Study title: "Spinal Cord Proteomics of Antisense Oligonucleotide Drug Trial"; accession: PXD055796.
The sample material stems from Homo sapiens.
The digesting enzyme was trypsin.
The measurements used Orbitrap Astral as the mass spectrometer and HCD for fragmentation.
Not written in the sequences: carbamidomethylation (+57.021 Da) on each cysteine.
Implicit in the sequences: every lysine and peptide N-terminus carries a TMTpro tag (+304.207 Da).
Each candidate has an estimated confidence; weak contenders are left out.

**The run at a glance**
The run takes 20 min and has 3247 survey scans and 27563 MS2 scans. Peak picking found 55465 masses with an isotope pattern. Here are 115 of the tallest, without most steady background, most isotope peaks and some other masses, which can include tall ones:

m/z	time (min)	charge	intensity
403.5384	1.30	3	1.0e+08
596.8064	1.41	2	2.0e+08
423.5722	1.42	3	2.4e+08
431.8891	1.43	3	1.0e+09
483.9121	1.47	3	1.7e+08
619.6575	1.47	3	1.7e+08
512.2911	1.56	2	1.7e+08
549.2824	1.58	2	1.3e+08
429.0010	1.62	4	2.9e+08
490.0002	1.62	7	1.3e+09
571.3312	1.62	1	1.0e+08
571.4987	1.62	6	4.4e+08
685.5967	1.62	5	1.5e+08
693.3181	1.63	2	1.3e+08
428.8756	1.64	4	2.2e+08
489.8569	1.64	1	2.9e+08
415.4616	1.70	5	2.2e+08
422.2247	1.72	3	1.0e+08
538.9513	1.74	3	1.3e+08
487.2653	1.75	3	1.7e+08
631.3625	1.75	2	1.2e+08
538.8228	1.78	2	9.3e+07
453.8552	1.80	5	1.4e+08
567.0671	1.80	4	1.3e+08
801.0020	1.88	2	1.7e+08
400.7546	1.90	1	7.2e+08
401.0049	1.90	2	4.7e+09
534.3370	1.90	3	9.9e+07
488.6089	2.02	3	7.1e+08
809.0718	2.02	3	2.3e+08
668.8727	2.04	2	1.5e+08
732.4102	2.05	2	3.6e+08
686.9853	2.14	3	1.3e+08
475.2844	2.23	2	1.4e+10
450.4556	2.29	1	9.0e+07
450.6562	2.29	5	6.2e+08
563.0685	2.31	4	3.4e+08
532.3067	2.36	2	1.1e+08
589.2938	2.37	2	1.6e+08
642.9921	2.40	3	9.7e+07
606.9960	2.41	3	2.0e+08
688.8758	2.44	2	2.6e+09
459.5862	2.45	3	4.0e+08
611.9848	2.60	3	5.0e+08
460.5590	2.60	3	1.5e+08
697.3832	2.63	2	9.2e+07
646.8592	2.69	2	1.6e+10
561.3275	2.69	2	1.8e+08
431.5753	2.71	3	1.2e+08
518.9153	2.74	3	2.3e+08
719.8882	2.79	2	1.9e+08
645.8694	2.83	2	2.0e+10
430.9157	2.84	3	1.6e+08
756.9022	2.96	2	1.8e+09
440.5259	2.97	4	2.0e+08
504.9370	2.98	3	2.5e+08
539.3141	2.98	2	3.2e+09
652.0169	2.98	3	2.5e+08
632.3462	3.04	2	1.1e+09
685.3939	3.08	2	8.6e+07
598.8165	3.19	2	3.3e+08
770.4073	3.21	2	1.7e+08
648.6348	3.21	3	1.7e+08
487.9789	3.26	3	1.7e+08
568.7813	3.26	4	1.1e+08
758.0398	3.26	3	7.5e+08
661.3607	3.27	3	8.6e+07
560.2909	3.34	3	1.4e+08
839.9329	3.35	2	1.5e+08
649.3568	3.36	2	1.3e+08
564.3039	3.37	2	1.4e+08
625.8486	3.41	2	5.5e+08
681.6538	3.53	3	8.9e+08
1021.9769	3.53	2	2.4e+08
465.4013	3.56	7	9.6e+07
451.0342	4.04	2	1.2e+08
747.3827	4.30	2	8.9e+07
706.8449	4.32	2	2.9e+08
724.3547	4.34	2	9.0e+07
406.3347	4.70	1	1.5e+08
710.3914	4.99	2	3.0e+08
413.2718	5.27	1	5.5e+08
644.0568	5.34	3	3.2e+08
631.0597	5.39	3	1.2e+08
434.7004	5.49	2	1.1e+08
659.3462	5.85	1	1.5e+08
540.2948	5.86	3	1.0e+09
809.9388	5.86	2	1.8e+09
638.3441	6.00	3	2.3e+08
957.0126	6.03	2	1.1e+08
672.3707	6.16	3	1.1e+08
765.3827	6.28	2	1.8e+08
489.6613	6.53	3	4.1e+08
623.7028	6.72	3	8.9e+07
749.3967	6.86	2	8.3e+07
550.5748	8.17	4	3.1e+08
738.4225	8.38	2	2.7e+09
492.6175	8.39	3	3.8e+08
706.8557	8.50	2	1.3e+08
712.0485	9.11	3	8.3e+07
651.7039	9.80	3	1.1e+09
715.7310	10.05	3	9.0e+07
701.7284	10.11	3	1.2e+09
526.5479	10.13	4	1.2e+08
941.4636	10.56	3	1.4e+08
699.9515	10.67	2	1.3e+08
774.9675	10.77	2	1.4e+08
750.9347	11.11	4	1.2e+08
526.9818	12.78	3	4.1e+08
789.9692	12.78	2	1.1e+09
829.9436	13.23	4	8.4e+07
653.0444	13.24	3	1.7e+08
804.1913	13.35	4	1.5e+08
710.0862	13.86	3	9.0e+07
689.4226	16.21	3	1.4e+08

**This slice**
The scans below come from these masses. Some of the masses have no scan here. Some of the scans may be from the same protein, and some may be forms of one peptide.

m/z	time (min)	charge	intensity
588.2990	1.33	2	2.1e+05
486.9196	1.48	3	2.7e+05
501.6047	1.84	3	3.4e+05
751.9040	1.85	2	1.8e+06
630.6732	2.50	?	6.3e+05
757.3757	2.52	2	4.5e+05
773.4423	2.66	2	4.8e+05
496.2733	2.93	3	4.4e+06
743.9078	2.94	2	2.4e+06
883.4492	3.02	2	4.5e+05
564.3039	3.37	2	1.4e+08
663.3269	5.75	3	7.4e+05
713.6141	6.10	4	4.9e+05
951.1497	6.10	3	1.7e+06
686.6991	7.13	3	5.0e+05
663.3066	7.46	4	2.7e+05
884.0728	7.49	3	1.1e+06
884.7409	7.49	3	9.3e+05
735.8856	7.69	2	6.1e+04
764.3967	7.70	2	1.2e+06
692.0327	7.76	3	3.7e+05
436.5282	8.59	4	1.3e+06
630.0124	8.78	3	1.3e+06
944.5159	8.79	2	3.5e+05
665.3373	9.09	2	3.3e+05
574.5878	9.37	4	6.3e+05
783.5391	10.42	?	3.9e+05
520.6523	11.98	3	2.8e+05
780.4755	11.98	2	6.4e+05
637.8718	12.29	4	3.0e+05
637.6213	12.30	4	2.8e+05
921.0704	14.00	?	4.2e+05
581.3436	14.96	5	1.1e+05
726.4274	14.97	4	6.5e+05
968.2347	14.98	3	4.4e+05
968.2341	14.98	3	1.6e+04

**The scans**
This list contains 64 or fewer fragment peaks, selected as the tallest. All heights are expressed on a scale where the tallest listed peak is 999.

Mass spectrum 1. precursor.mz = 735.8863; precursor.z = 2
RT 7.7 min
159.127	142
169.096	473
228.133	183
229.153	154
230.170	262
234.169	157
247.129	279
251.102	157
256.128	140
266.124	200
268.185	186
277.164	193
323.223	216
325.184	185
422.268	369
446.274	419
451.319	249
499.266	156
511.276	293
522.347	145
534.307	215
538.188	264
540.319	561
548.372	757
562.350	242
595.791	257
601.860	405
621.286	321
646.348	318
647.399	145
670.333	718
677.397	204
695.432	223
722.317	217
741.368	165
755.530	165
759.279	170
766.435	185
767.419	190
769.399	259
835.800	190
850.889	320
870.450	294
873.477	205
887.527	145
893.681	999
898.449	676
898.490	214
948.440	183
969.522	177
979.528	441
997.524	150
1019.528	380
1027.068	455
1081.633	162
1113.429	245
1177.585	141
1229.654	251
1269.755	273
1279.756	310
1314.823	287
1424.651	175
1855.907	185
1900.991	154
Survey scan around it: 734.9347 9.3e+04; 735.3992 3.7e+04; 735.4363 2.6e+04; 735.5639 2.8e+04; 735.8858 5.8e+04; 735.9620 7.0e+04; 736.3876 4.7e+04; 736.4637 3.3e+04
Assigned peaks:
b3	670.33
b4	769.40
b5	898.45
b6	997.52
a5	870.45
a6	969.52
Call: YSDVEVPASVT (prob. 0.40)
Protein: Alpha-adducin (ADD1, P35611), if the peptide is right

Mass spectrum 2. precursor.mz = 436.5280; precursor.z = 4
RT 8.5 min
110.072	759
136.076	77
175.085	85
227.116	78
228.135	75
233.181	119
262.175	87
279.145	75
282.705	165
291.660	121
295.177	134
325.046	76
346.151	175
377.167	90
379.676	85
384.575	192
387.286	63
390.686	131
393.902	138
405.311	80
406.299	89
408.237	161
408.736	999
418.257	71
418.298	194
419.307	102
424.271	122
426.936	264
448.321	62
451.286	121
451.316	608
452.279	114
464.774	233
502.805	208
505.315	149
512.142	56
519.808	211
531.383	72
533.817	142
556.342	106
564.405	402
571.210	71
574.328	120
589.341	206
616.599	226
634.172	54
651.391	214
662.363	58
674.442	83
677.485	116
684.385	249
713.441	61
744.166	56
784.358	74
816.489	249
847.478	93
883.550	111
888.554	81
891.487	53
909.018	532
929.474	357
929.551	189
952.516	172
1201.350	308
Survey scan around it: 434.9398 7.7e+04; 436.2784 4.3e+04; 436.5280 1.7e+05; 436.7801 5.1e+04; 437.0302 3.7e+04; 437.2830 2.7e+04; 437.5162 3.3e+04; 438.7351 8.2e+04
Assigned peaks:
y1	451.32
y2	564.41
y2++	282.71
y3	677.49
b1	452.28
b2	589.34
b2++	295.18
b4++	408.74
b5	929.55
b7+++	393.90
immonium H	110.07
Call: FHINIHILK (prob. 0.99)
Protein: TNF receptor-associated factor 6 (TRAF6, Q9Y4K3)

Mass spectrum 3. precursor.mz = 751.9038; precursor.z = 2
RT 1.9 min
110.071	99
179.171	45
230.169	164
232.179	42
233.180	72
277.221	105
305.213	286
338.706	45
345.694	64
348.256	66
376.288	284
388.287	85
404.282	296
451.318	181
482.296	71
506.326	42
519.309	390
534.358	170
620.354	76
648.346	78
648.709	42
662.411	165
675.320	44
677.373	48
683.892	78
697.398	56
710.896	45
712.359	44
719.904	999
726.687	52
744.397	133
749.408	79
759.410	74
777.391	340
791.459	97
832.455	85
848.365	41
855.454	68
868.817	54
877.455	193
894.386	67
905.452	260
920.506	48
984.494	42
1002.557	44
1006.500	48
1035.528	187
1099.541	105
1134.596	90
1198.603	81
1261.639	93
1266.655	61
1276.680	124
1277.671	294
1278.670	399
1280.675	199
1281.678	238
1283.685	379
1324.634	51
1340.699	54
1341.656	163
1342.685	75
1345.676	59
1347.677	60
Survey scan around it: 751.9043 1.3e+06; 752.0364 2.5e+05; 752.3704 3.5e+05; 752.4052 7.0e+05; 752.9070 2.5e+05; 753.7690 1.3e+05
Assigned peaks:
y1	451.32
y4	855.45
y5	984.49
y6	1099.54
b1	404.28
b2	519.31
b3	648.35
b4	777.39
b5	905.45
y2-CH4SO	534.36
y3-CH4SO	662.41
y4-CH4SO	791.46
y6-CH4SO	1035.53
a1	376.29
a3	620.35
a5	877.46
prec-CH4SO++	719.90
tag ion	305.21
Call: VDEEQM[+15.9949]K (prob. 0.99)
Protein: X-ray repair cross-complementing protein 5 (XRCC5, P13010)

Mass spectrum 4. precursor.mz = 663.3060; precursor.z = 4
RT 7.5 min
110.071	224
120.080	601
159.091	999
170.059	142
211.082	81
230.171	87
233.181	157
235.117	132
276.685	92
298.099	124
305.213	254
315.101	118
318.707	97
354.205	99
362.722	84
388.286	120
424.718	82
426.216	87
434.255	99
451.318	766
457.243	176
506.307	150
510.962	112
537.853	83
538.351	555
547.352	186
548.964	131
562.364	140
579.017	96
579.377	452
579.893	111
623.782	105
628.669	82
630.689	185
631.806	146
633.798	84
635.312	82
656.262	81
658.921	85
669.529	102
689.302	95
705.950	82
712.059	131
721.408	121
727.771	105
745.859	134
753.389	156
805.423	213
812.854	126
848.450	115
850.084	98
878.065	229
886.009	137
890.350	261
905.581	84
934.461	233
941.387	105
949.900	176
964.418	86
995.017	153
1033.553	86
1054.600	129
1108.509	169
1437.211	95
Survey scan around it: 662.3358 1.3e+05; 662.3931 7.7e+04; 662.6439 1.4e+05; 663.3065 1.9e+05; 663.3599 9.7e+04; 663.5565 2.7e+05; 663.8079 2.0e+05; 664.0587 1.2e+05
Assigned peaks:
y1	451.32
y2	538.35
y3++	362.72
b7	1108.51
b13++	890.35
y3-NH3++	354.21
immonium H	110.07
immonium F	120.08
immonium W	159.09
tag ion	305.21
Call: IEGDEEMHCSDDGFWSK (prob. 0.90)
Protein: Complement factor H (CFH, P08603)

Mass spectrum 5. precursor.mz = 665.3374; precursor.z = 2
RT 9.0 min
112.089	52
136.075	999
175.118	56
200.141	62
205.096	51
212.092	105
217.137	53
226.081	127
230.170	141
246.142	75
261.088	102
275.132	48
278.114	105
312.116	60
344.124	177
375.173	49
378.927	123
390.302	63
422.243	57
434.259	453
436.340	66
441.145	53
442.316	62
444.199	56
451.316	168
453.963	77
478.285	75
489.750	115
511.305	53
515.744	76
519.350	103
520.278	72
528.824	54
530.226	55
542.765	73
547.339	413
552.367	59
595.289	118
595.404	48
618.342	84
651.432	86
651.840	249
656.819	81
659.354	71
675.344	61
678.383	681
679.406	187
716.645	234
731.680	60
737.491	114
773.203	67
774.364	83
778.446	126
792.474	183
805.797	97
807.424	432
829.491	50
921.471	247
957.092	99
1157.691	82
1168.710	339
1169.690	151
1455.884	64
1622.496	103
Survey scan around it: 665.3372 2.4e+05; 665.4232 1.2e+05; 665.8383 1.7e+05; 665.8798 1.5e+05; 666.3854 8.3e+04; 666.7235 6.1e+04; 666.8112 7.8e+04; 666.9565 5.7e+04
Assigned peaks:
y2	246.14
b1	434.26
b2	547.34
b3	678.38
b4	807.42
b5	921.47
a2	519.35
prec-NH3++	656.82
immonium Y	136.08
Call: EIMENYNI (prob. 0.98)
Protein: Complement factor H (CFH, P08603) (or a close relative)

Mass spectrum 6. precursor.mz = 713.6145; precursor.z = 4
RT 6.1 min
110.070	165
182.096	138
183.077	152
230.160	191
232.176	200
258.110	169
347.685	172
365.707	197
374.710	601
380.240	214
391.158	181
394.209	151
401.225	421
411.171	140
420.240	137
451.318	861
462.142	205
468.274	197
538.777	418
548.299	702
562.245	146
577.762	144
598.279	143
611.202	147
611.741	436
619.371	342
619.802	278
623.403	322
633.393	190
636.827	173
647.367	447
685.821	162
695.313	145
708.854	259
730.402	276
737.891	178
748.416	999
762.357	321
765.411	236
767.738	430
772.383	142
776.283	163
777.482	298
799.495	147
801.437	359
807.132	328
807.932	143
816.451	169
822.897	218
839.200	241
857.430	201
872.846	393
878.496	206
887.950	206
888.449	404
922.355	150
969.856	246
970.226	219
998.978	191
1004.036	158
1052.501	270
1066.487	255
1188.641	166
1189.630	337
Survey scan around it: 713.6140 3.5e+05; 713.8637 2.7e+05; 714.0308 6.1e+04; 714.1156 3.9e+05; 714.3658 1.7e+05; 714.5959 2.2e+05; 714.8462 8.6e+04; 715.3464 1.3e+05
Assigned peaks:
y1	451.32
y3	623.40
y5	777.48
y9++	636.83
y13++	888.45
y16++	1052.50
b1	420.24
b2	548.30
b3	647.37
b4	748.42
b8	1189.63
b16++	1066.49
y5-H2O++	380.24
y10-NH3++	685.82
y12-H2O++	822.90
b4-H2O	730.40
b5-H2O	801.44
a3	619.37
int. QE	258.11
int. FQD	391.16
immonium H	110.07
Call: DQVTAQEIFQDNHEDGPTAK (prob. 0.99)
Protein: X-ray repair cross-complementing protein 5 (XRCC5, P13010)

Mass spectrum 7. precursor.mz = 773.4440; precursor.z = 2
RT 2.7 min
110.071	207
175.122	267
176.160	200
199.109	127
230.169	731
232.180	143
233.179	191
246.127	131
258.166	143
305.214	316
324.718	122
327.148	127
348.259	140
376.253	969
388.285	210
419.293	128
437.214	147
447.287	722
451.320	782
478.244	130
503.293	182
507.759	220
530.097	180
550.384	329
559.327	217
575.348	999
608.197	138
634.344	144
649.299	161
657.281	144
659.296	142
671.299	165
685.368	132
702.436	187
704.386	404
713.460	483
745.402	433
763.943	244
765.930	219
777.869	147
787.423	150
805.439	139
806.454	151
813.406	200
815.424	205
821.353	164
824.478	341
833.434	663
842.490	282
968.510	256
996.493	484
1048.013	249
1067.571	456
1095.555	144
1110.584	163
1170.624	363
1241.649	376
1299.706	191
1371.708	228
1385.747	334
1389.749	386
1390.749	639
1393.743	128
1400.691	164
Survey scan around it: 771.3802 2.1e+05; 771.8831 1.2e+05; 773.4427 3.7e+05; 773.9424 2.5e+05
Assigned peaks:
y1	451.32
y2	550.38
y3	713.46
y4	842.49
y7	1170.62
b1	376.25
b2	447.29
b3	575.35
b4	704.39
b5	833.43
b6	996.49
b7	1095.56
y4-H2O	824.48
b5-H2O	815.42
a1	348.26
a2	419.29
a5	805.44
a7	1067.57
tag ion	305.21
Call: AAQEEYVK (prob. 0.99)
Protein: Fructose-bisphosphate aldolase A (ALDOA, P04075)

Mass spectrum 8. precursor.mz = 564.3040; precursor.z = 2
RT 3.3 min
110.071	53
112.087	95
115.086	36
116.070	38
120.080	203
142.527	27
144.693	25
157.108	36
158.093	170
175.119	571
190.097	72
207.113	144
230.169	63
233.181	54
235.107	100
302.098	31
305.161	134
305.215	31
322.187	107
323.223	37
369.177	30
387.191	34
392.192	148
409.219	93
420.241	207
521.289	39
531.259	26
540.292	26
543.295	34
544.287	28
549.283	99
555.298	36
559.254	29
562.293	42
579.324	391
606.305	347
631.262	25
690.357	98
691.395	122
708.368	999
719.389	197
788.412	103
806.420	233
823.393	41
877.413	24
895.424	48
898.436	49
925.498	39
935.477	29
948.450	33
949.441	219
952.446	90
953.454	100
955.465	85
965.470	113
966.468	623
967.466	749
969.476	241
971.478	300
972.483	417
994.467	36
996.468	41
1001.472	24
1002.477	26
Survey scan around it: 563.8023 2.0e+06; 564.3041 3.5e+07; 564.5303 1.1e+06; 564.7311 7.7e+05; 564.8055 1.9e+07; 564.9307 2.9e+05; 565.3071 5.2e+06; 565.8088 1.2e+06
Assigned peaks:
y1	175.12
y2	322.19
y3	409.22
y5	579.32
y6	708.37
b1	420.24
b2	549.28
b3	606.31
b4	719.39
b5	806.42
y1-H2O	157.11
y1-NH3	158.09
y2-NH3	305.16
y3-NH3	392.19
y5-NH3	562.29
y6-H2O	690.36
b5-H2O	788.41
b6-H2O	935.48
a2	521.29
a4	691.40
prec-H2O++	555.30
int. SF-CO	207.11
int. SF	235.11
immonium R-NH3	112.09
immonium F	120.08
tag ion	305.22
Call: DEGISFR (prob. 0.99)
Protein: Peroxiredoxin-1 (PRDX1, Q06830)

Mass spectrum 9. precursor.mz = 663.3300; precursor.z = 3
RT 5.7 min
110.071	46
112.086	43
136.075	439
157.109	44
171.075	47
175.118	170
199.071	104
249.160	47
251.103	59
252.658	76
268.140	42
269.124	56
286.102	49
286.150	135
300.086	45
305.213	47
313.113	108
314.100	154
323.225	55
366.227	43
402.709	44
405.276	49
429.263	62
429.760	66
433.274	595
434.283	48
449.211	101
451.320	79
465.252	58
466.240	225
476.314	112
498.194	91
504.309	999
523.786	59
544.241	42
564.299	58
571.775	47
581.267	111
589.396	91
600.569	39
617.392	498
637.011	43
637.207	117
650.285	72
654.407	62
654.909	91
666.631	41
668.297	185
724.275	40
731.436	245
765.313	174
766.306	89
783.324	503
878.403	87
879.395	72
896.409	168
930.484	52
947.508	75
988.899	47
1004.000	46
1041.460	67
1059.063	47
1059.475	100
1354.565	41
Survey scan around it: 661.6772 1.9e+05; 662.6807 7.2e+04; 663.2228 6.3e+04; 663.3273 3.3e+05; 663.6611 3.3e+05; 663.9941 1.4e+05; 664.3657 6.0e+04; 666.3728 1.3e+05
Assigned peaks: no assignments
Call: unassigned

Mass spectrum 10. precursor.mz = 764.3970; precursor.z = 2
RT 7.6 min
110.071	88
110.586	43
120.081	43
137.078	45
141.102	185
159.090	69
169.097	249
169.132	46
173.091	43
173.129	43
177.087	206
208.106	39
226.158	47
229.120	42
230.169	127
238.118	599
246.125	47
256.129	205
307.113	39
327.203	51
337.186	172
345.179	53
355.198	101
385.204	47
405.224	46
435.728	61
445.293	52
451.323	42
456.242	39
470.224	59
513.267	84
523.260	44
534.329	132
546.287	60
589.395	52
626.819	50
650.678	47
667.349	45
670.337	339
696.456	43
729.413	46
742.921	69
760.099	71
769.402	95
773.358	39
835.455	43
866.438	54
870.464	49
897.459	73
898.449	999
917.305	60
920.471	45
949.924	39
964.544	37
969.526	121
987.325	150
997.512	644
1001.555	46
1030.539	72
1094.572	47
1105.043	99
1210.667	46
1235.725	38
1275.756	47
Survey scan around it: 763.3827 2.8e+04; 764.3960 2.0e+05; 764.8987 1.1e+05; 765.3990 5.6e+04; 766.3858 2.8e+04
Assigned peaks:
y2	177.09
b3	670.34
b4	769.40
b5	898.45
b6	997.51
b7	1094.57
y4-H2O	345.18
y6-H2O	513.27
a6	969.53
int. PAS-H2O	238.12
int. PAS	256.13
int. VPAS	355.20
int. PASVT	456.24
Call: YSDVEVPASVTG (prob. 0.99)
Protein: Alpha-adducin (ADD1, P35611)

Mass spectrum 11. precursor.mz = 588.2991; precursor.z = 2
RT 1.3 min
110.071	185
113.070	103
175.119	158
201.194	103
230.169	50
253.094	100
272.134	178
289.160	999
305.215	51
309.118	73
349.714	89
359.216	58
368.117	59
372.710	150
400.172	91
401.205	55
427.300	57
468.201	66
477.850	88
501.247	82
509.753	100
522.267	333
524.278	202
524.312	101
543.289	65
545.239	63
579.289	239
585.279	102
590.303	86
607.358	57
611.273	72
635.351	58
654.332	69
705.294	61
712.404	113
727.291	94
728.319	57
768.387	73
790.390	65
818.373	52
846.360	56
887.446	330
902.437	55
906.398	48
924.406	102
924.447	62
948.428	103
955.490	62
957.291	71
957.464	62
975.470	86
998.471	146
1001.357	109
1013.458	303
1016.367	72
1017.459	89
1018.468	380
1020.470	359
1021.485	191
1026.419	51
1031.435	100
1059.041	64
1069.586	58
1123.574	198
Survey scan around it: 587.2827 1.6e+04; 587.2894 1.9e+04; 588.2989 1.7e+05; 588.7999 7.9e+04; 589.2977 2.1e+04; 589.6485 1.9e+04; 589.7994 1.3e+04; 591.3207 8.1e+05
Assigned peaks:
y1	175.12
y2	289.16
y5	654.33
b2	522.27
b3	635.35
b6++	501.25
y2-NH3	272.13
a3	607.36
prec-H2O++	579.29
immonium H	110.07
tag ion	305.22
Call: GCIHDNR (prob. 0.95)
Protein: Caskin-1 (CASKIN1, Q8WXD9)

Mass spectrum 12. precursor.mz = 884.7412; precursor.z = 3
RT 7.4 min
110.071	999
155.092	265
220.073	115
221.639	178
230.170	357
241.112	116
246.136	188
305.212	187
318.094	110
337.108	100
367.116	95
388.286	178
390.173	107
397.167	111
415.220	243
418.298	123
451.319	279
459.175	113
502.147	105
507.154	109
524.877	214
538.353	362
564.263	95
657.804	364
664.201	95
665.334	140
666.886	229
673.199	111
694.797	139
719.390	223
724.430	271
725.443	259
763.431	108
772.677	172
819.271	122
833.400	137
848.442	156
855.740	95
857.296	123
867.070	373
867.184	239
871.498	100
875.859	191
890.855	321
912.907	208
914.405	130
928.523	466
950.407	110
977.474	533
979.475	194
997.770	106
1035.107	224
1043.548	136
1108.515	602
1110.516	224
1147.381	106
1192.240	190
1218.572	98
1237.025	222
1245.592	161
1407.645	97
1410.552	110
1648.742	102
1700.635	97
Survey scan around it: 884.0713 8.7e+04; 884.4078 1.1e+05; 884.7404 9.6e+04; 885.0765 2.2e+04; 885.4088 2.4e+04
Assigned peaks:
y1	451.32
y2	538.35
y3	724.43
y4	871.50
y5	928.52
y6	1043.55
b1	418.30
b4	719.39
b6	977.47
b7	1108.52
int. SDD	318.09
immonium H	110.07
tag ion	305.21
Call: IEGDEEMHCSDDGFWSK at M+2 (prob. 0.99)
Protein: Complement factor H (CFH, P08603)

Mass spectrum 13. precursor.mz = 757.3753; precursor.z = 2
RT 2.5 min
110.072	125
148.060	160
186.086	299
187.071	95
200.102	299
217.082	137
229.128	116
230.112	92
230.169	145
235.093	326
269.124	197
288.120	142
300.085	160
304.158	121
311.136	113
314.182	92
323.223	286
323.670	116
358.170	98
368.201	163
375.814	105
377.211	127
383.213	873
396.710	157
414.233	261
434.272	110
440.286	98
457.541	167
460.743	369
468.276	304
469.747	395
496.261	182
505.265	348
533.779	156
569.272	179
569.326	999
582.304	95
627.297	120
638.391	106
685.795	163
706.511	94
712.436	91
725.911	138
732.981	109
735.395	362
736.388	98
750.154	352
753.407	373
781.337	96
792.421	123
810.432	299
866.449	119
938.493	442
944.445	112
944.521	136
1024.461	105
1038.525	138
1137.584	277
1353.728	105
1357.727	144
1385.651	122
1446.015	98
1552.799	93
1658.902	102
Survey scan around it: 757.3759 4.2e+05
Assigned peaks:
y1	148.06
y2	235.09
b1	468.28
b2	569.33
b4	753.41
b5	810.43
b6	938.49
b9	1137.58
y2-H2O	217.08
y3-H2O	288.12
b4-H2O	735.40
b5-H2O	792.42
a1	440.29
int. AGA	200.10
int. AAS	230.11
Call: YTPSGQAGAAASE (prob. 0.99)
Protein: Fructose-bisphosphate aldolase A (ALDOA, P04075)

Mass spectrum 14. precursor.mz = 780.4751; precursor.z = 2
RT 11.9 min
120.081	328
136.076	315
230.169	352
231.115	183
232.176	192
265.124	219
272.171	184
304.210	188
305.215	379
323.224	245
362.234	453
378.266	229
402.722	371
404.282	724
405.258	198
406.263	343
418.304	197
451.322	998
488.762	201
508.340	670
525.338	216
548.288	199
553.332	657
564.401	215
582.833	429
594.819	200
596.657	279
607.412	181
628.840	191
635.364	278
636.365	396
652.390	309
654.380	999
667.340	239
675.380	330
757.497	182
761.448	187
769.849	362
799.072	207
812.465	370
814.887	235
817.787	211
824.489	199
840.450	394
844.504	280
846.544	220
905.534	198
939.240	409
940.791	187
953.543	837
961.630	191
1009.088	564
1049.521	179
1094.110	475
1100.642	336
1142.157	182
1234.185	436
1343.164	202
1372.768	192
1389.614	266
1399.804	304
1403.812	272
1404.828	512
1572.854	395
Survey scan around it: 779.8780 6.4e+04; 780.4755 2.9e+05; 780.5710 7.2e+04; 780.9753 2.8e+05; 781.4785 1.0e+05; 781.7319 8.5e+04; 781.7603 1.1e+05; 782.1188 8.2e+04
Assigned peaks:
y1	451.32
y2	508.34
y3	607.41
b1	406.26
b2	553.33
b3	654.38
b5	953.54
b3-H2O	636.37
a1	378.27
a2	525.34
int. FTWL	548.29
immonium F	120.08
tag ion	305.22
Call: TFTWLVGK (prob. 0.99)
Protein: Unconventional myosin-Ic (MYO1C, O00159)

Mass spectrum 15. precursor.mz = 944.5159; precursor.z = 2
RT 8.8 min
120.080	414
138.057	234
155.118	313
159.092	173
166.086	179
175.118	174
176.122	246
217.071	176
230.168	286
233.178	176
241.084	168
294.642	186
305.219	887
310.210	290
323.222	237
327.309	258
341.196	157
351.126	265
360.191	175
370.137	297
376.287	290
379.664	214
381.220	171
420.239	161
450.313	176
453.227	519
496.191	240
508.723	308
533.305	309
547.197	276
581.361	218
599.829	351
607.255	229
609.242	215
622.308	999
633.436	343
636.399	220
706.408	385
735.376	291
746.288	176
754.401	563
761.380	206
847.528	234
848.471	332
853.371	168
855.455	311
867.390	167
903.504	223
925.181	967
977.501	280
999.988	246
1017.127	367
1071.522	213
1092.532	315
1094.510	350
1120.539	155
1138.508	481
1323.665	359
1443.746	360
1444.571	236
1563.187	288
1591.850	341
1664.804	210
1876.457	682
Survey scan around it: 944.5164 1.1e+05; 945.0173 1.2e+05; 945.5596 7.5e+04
Assigned peaks:
b1	420.24
b3	622.31
b4	735.38
b5	848.47
b6	977.50
b7	1092.53
Call: DSDIIEDVM[+15.9949]VK (prob. 0.90)
Protein: Endonuclease domain-containing 1 protein (ENDOD1, O94919)

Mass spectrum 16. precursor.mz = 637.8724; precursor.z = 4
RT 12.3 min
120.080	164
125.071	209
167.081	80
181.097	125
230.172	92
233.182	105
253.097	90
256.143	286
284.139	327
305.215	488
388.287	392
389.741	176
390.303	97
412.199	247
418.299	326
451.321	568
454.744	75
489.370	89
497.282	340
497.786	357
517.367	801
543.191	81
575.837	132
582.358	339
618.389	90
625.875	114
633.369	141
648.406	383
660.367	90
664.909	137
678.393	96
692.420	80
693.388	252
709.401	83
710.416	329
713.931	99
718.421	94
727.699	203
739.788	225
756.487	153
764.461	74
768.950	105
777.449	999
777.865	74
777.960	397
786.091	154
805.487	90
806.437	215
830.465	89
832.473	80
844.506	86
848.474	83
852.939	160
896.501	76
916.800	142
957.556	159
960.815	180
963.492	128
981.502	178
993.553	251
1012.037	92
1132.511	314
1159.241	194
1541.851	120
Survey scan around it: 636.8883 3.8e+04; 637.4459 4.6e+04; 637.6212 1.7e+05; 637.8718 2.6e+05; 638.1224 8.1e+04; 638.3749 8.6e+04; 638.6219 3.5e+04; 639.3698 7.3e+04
Assigned peaks:
y1	451.32
y2	582.36
y3	710.42
y4	896.50
y5	993.55
y5++	497.28
b1	418.30
b2	517.37
b3	648.41
b4	777.45
b8++	777.96
y3-NH3	693.39
b6-H2O	957.56
b8-H2O++	768.95
a1	390.30
a2	489.37
prec-NH3++++	633.37
int. PW-CO	256.14
int. PW	284.14
int. PWQ	412.20
int. KPWQ	844.51
immonium F	120.08
tag ion	305.22
y5++ iso1	497.79
Call: LVMEPTFKPWQMK at M+1 (prob. 0.99)
Protein: Presequence protease, mitochondrial (PITRM1, Q5JRX3)

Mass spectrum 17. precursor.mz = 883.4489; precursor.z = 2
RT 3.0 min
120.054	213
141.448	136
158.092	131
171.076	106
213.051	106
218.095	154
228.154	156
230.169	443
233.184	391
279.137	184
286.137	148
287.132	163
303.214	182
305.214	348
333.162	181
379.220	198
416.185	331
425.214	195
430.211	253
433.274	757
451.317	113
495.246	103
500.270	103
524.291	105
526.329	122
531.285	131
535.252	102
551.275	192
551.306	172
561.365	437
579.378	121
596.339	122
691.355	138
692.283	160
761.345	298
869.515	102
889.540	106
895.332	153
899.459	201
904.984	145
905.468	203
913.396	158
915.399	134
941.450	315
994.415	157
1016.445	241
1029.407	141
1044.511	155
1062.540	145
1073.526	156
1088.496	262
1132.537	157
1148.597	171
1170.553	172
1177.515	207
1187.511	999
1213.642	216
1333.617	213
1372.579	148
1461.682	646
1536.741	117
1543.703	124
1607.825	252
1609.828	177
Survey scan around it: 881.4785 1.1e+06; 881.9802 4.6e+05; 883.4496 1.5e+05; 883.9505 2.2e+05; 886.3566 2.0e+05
Assigned peaks:
y1	451.32
y2	579.38
y6++	535.25
y7	1170.55
y8	1333.62
b1	433.27
b2	596.34
b5	941.45
b7	1187.51
y2-H2O	561.37
tag ion	305.21
Call: QYTEDMDQK (prob. 0.99)
Protein: GATOR2 complex protein MIOS (MIOS, Q9NXC5)

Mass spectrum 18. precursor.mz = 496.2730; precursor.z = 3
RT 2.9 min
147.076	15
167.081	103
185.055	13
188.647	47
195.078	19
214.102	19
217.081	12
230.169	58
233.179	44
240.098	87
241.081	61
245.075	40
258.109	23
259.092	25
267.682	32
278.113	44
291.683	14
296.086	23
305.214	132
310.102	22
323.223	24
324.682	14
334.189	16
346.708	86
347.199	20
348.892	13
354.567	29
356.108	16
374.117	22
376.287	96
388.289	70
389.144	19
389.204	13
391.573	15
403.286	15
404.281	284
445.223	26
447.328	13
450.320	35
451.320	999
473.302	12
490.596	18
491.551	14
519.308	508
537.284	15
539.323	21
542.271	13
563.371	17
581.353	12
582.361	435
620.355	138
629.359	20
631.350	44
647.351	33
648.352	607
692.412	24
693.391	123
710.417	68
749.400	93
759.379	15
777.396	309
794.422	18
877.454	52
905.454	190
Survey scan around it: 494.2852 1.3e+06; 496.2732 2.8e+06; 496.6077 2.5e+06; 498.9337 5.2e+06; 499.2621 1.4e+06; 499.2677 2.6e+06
Relative to scan 3, the neutral mass is about 16.00 Da lighter. Shared peaks include that scan's b1, b2, b3, b4, b5 and y1.
Assigned peaks:
y1	451.32
y2	582.36
y2++	291.68
y3	710.42
y6++	542.27
b1	404.28
b2	519.31
b3	648.35
b4	777.40
b5	905.45
y3-H2O	692.41
y3-NH3	693.39
y3-NH3++	347.20
b4-H2O	759.38
a1	376.29
a3	620.36
a4	749.40
a5	877.45
prec-NH3+++	490.60
int. DE-CO	217.08
int. EQ-H2O	240.10
int. EE-H2O	241.08
int. DE	245.08
int. EQ	258.11
int. EE	259.09
int. DEE-H2O	356.11
int. DEE	374.12
tag ion	305.21
Call: VDEEQMK (prob. 0.99)
Protein: X-ray repair cross-complementing protein 5 (XRCC5, P13010)

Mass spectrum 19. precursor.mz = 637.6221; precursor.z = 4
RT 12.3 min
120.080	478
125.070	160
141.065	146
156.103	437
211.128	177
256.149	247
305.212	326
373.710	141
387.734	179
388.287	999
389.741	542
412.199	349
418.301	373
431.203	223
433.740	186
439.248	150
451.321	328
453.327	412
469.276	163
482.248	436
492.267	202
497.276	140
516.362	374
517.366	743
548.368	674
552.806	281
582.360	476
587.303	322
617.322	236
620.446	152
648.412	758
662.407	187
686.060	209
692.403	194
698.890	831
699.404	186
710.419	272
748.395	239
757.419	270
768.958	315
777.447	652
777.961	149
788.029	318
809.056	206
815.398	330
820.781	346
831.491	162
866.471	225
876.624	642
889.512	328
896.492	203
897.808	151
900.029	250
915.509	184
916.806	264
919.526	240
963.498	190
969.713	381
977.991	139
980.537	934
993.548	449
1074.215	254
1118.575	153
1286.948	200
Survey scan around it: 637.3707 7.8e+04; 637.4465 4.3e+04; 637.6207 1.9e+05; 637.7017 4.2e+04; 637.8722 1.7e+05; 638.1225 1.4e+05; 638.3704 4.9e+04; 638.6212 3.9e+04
Assigned peaks:
y1	451.32
y2	582.36
y3	710.42
y4	896.49
y5	993.55
y5++	497.28
b1	418.30
b2	517.37
b3	648.41
b4	777.45
b8++	777.96
b10++	919.53
y3-H2O	692.40
b8-H2O++	768.96
int. PWQ	412.20
immonium F	120.08
tag ion	305.21
Call: LVMEPTFKPWQMK (prob. 0.99)
Protein: Presequence protease, mitochondrial (PITRM1, Q5JRX3)

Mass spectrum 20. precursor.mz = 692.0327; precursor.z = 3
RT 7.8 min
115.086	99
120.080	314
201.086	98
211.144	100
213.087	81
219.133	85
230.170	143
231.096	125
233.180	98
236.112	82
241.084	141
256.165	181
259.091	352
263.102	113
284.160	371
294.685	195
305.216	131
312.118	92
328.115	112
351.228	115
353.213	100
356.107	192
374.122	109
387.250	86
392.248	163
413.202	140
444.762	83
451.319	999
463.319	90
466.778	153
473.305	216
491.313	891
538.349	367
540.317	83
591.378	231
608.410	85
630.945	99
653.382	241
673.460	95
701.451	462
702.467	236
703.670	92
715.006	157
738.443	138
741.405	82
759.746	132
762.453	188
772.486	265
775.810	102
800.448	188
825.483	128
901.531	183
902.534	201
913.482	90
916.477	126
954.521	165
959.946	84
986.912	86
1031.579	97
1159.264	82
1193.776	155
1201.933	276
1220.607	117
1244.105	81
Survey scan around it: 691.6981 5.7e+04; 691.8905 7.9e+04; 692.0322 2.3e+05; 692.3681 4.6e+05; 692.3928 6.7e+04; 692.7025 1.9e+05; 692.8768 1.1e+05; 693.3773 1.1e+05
Assigned peaks:
y1	451.32
y2	538.35
y3	653.38
y4	800.45
b1	392.25
b2	491.31
b4	701.45
b5	772.49
b6	901.53
b2-H2O	473.31
a2	463.32
a4	673.46
int. EED-H2O	356.11
int. EED	374.12
immonium F	120.08
tag ion	305.22
b6 iso1	902.53
Call: SVPLAEEEDFDSK (prob. 0.99)
Protein: Tau-tubulin kinase 1 (TTBK1, Q5TCY1)

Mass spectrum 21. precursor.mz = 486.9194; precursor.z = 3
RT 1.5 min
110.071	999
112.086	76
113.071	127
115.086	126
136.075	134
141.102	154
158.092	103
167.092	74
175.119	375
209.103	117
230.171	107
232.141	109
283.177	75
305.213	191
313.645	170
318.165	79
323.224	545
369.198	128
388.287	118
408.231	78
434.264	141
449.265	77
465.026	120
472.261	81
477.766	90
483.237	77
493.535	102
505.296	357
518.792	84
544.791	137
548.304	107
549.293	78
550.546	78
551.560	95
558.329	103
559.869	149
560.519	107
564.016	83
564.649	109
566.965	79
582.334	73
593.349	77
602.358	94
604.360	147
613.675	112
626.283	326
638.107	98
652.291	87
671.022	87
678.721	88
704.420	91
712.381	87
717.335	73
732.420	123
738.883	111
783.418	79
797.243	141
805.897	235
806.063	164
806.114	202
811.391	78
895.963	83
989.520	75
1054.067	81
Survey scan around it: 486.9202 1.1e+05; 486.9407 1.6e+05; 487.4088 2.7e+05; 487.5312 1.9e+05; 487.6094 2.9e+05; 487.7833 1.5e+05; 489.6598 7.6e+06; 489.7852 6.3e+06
Assigned peaks:
y1	175.12
y3	369.20
y5	626.28
y5++	313.65
b1	434.26
b2	505.30
b3	604.36
b4	732.42
y1-NH3	158.09
immonium H	110.07
immonium R-NH3	112.09
tag ion	305.21
Call: EAVQTPCGHR (prob. 0.99)
Protein: TNF receptor-associated factor 6 (TRAF6, Q9Y4K3)

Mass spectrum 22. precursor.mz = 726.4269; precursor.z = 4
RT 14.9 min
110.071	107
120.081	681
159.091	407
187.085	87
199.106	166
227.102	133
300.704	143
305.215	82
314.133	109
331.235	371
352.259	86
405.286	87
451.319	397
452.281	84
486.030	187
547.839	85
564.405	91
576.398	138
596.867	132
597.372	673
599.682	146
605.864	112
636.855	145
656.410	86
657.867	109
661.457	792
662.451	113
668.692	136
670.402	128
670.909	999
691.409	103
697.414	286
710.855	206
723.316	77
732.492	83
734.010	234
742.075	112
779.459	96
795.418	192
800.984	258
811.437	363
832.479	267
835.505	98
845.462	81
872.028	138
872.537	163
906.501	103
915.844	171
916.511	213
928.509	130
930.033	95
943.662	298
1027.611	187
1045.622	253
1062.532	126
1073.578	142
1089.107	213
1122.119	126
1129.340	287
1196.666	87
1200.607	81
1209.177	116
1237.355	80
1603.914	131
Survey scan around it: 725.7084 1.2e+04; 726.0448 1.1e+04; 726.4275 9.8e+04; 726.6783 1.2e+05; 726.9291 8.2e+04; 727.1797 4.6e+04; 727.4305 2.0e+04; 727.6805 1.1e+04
Assigned peaks:
y1	451.32
y2	564.41
y3	661.46
y3++	331.24
y4	732.49
y7	1045.62
b4++	547.84
b5++	597.37
b6++	670.91
b8++	800.98
y7-H2O	1027.61
int. PE-CO	199.11
int. PE	227.10
int. PES	314.13
immonium F	120.08
immonium W	159.09
tag ion	305.22
Call: KEDLVFIFWAPESAPLK (prob. 0.99)
Protein: Cofilin-1 (CFL1, P23528) (or a close relative)

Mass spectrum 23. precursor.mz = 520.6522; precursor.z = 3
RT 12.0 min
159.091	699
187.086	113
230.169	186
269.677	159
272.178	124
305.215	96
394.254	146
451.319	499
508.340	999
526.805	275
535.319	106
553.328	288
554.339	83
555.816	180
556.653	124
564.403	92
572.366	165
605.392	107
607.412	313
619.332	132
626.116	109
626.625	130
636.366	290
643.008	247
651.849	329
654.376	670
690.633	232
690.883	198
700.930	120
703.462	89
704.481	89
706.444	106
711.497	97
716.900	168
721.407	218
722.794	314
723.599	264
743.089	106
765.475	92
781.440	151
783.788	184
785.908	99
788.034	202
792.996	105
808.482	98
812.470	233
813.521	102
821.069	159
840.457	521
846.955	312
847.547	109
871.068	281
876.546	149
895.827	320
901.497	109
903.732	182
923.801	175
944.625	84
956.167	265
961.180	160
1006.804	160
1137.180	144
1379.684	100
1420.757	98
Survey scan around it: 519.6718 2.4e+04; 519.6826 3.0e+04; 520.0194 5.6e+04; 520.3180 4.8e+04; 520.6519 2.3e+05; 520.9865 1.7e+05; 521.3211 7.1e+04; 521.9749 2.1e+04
Same neutral mass as scan 14, at another charge and at about the same time. Recurring here: that scan's b2, b3, y1, y2 and y3.
Assigned peaks:
y1	451.32
y2	508.34
y3	607.41
b2	553.33
b3	654.38
b4	840.46
y4-NH3	703.46
b2-H2O	535.32
b3-H2O	636.37
immonium W	159.09
tag ion	305.22
Call: TFTWLVGK (prob. 0.99)
Protein: Unconventional myosin-Ic (MYO1C, O00159)

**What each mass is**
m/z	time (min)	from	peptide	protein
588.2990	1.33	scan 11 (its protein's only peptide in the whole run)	GCIHDNR	CASKIN1 (rests on one peptide)
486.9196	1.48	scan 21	EAVQTPCGHR	TRAF6
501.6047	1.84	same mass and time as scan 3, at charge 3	VDEEQM[+15.9949]K	XRCC5
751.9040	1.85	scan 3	VDEEQM[+15.9949]K	XRCC5
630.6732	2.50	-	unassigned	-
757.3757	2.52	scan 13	YTPSGQAGAAASE	ALDOA
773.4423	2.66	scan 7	AAQEEYVK	ALDOA
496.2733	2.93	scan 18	VDEEQMK	XRCC5
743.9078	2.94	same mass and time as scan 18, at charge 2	VDEEQMK	XRCC5
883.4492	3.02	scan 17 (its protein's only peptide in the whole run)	QYTEDMDQK	MIOS (rests on one peptide)
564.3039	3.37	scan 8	DEGISFR	PRDX1
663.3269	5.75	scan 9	unassigned	-
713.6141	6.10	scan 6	DQVTAQEIFQDNHEDGPTAK	XRCC5
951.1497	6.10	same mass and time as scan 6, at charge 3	DQVTAQEIFQDNHEDGPTAK	XRCC5
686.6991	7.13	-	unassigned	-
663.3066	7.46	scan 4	IEGDEEMHCSDDGFWSK	CFH
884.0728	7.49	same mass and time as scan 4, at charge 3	IEGDEEMHCSDDGFWSK	CFH
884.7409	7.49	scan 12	IEGDEEMHCSDDGFWSK at M+2	CFH
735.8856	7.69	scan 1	YSDVEVPASVT (only a guess)	ADD1, if the peptide is right
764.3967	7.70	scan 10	YSDVEVPASVTG	ADD1
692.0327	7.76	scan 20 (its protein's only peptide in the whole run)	SVPLAEEEDFDSK	TTBK1 (rests on one peptide)
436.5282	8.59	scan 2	FHINIHILK	TRAF6
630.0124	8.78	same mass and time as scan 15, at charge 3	DSDIIEDVM[+15.9949]VK	ENDOD1
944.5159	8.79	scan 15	DSDIIEDVM[+15.9949]VK	ENDOD1
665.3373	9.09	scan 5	EIMENYNI	CFH (or a close relative)
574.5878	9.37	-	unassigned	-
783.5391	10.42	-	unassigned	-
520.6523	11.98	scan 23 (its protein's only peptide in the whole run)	TFTWLVGK	MYO1C (rests on one peptide)
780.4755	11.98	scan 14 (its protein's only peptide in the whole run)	TFTWLVGK	MYO1C (rests on one peptide)
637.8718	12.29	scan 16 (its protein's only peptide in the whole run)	LVMEPTFKPWQMK at M+1	PITRM1 (rests on one peptide)
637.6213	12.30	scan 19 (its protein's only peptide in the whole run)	LVMEPTFKPWQMK	PITRM1 (rests on one peptide)
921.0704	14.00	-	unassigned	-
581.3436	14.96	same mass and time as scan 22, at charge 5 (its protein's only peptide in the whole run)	KEDLVFIFWAPESAPLK	CFL1 (or a close relative) (rests on one peptide)
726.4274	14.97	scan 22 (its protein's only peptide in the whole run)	KEDLVFIFWAPESAPLK	CFL1 (or a close relative) (rests on one peptide)
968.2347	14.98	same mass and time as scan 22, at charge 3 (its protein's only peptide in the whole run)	KEDLVFIFWAPESAPLK	CFL1 (or a close relative) (rests on one peptide)
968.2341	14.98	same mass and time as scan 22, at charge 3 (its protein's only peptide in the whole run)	KEDLVFIFWAPESAPLK	CFL1 (or a close relative) (rests on one peptide)

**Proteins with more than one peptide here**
- Scans 2 and 21: 2 peptides of TNF receptor-associated factor 6 (TRAF6, Q9Y4K3). These scans cover residues 79-88 and 172-180 of its 522 residues.
- Scans 3, 6 and 18: 2 peptides of X-ray repair cross-complementing protein 5 (XRCC5, P13010). These scans cover residues 326-332 and 546-565 of its 732 residues.
- Scans 4, 5 and 12: 2 peptides of Complement factor H (CFH, P08603). These scans cover residues 184-200 and 1172-1179 of its 1231 residues. 1 of the peptides could also come from a close relative.
- Scans 7 and 13: 2 peptides of Fructose-bisphosphate aldolase A (ALDOA, P04075). These scans cover residues 323-330 and 343-355 of its 364 residues.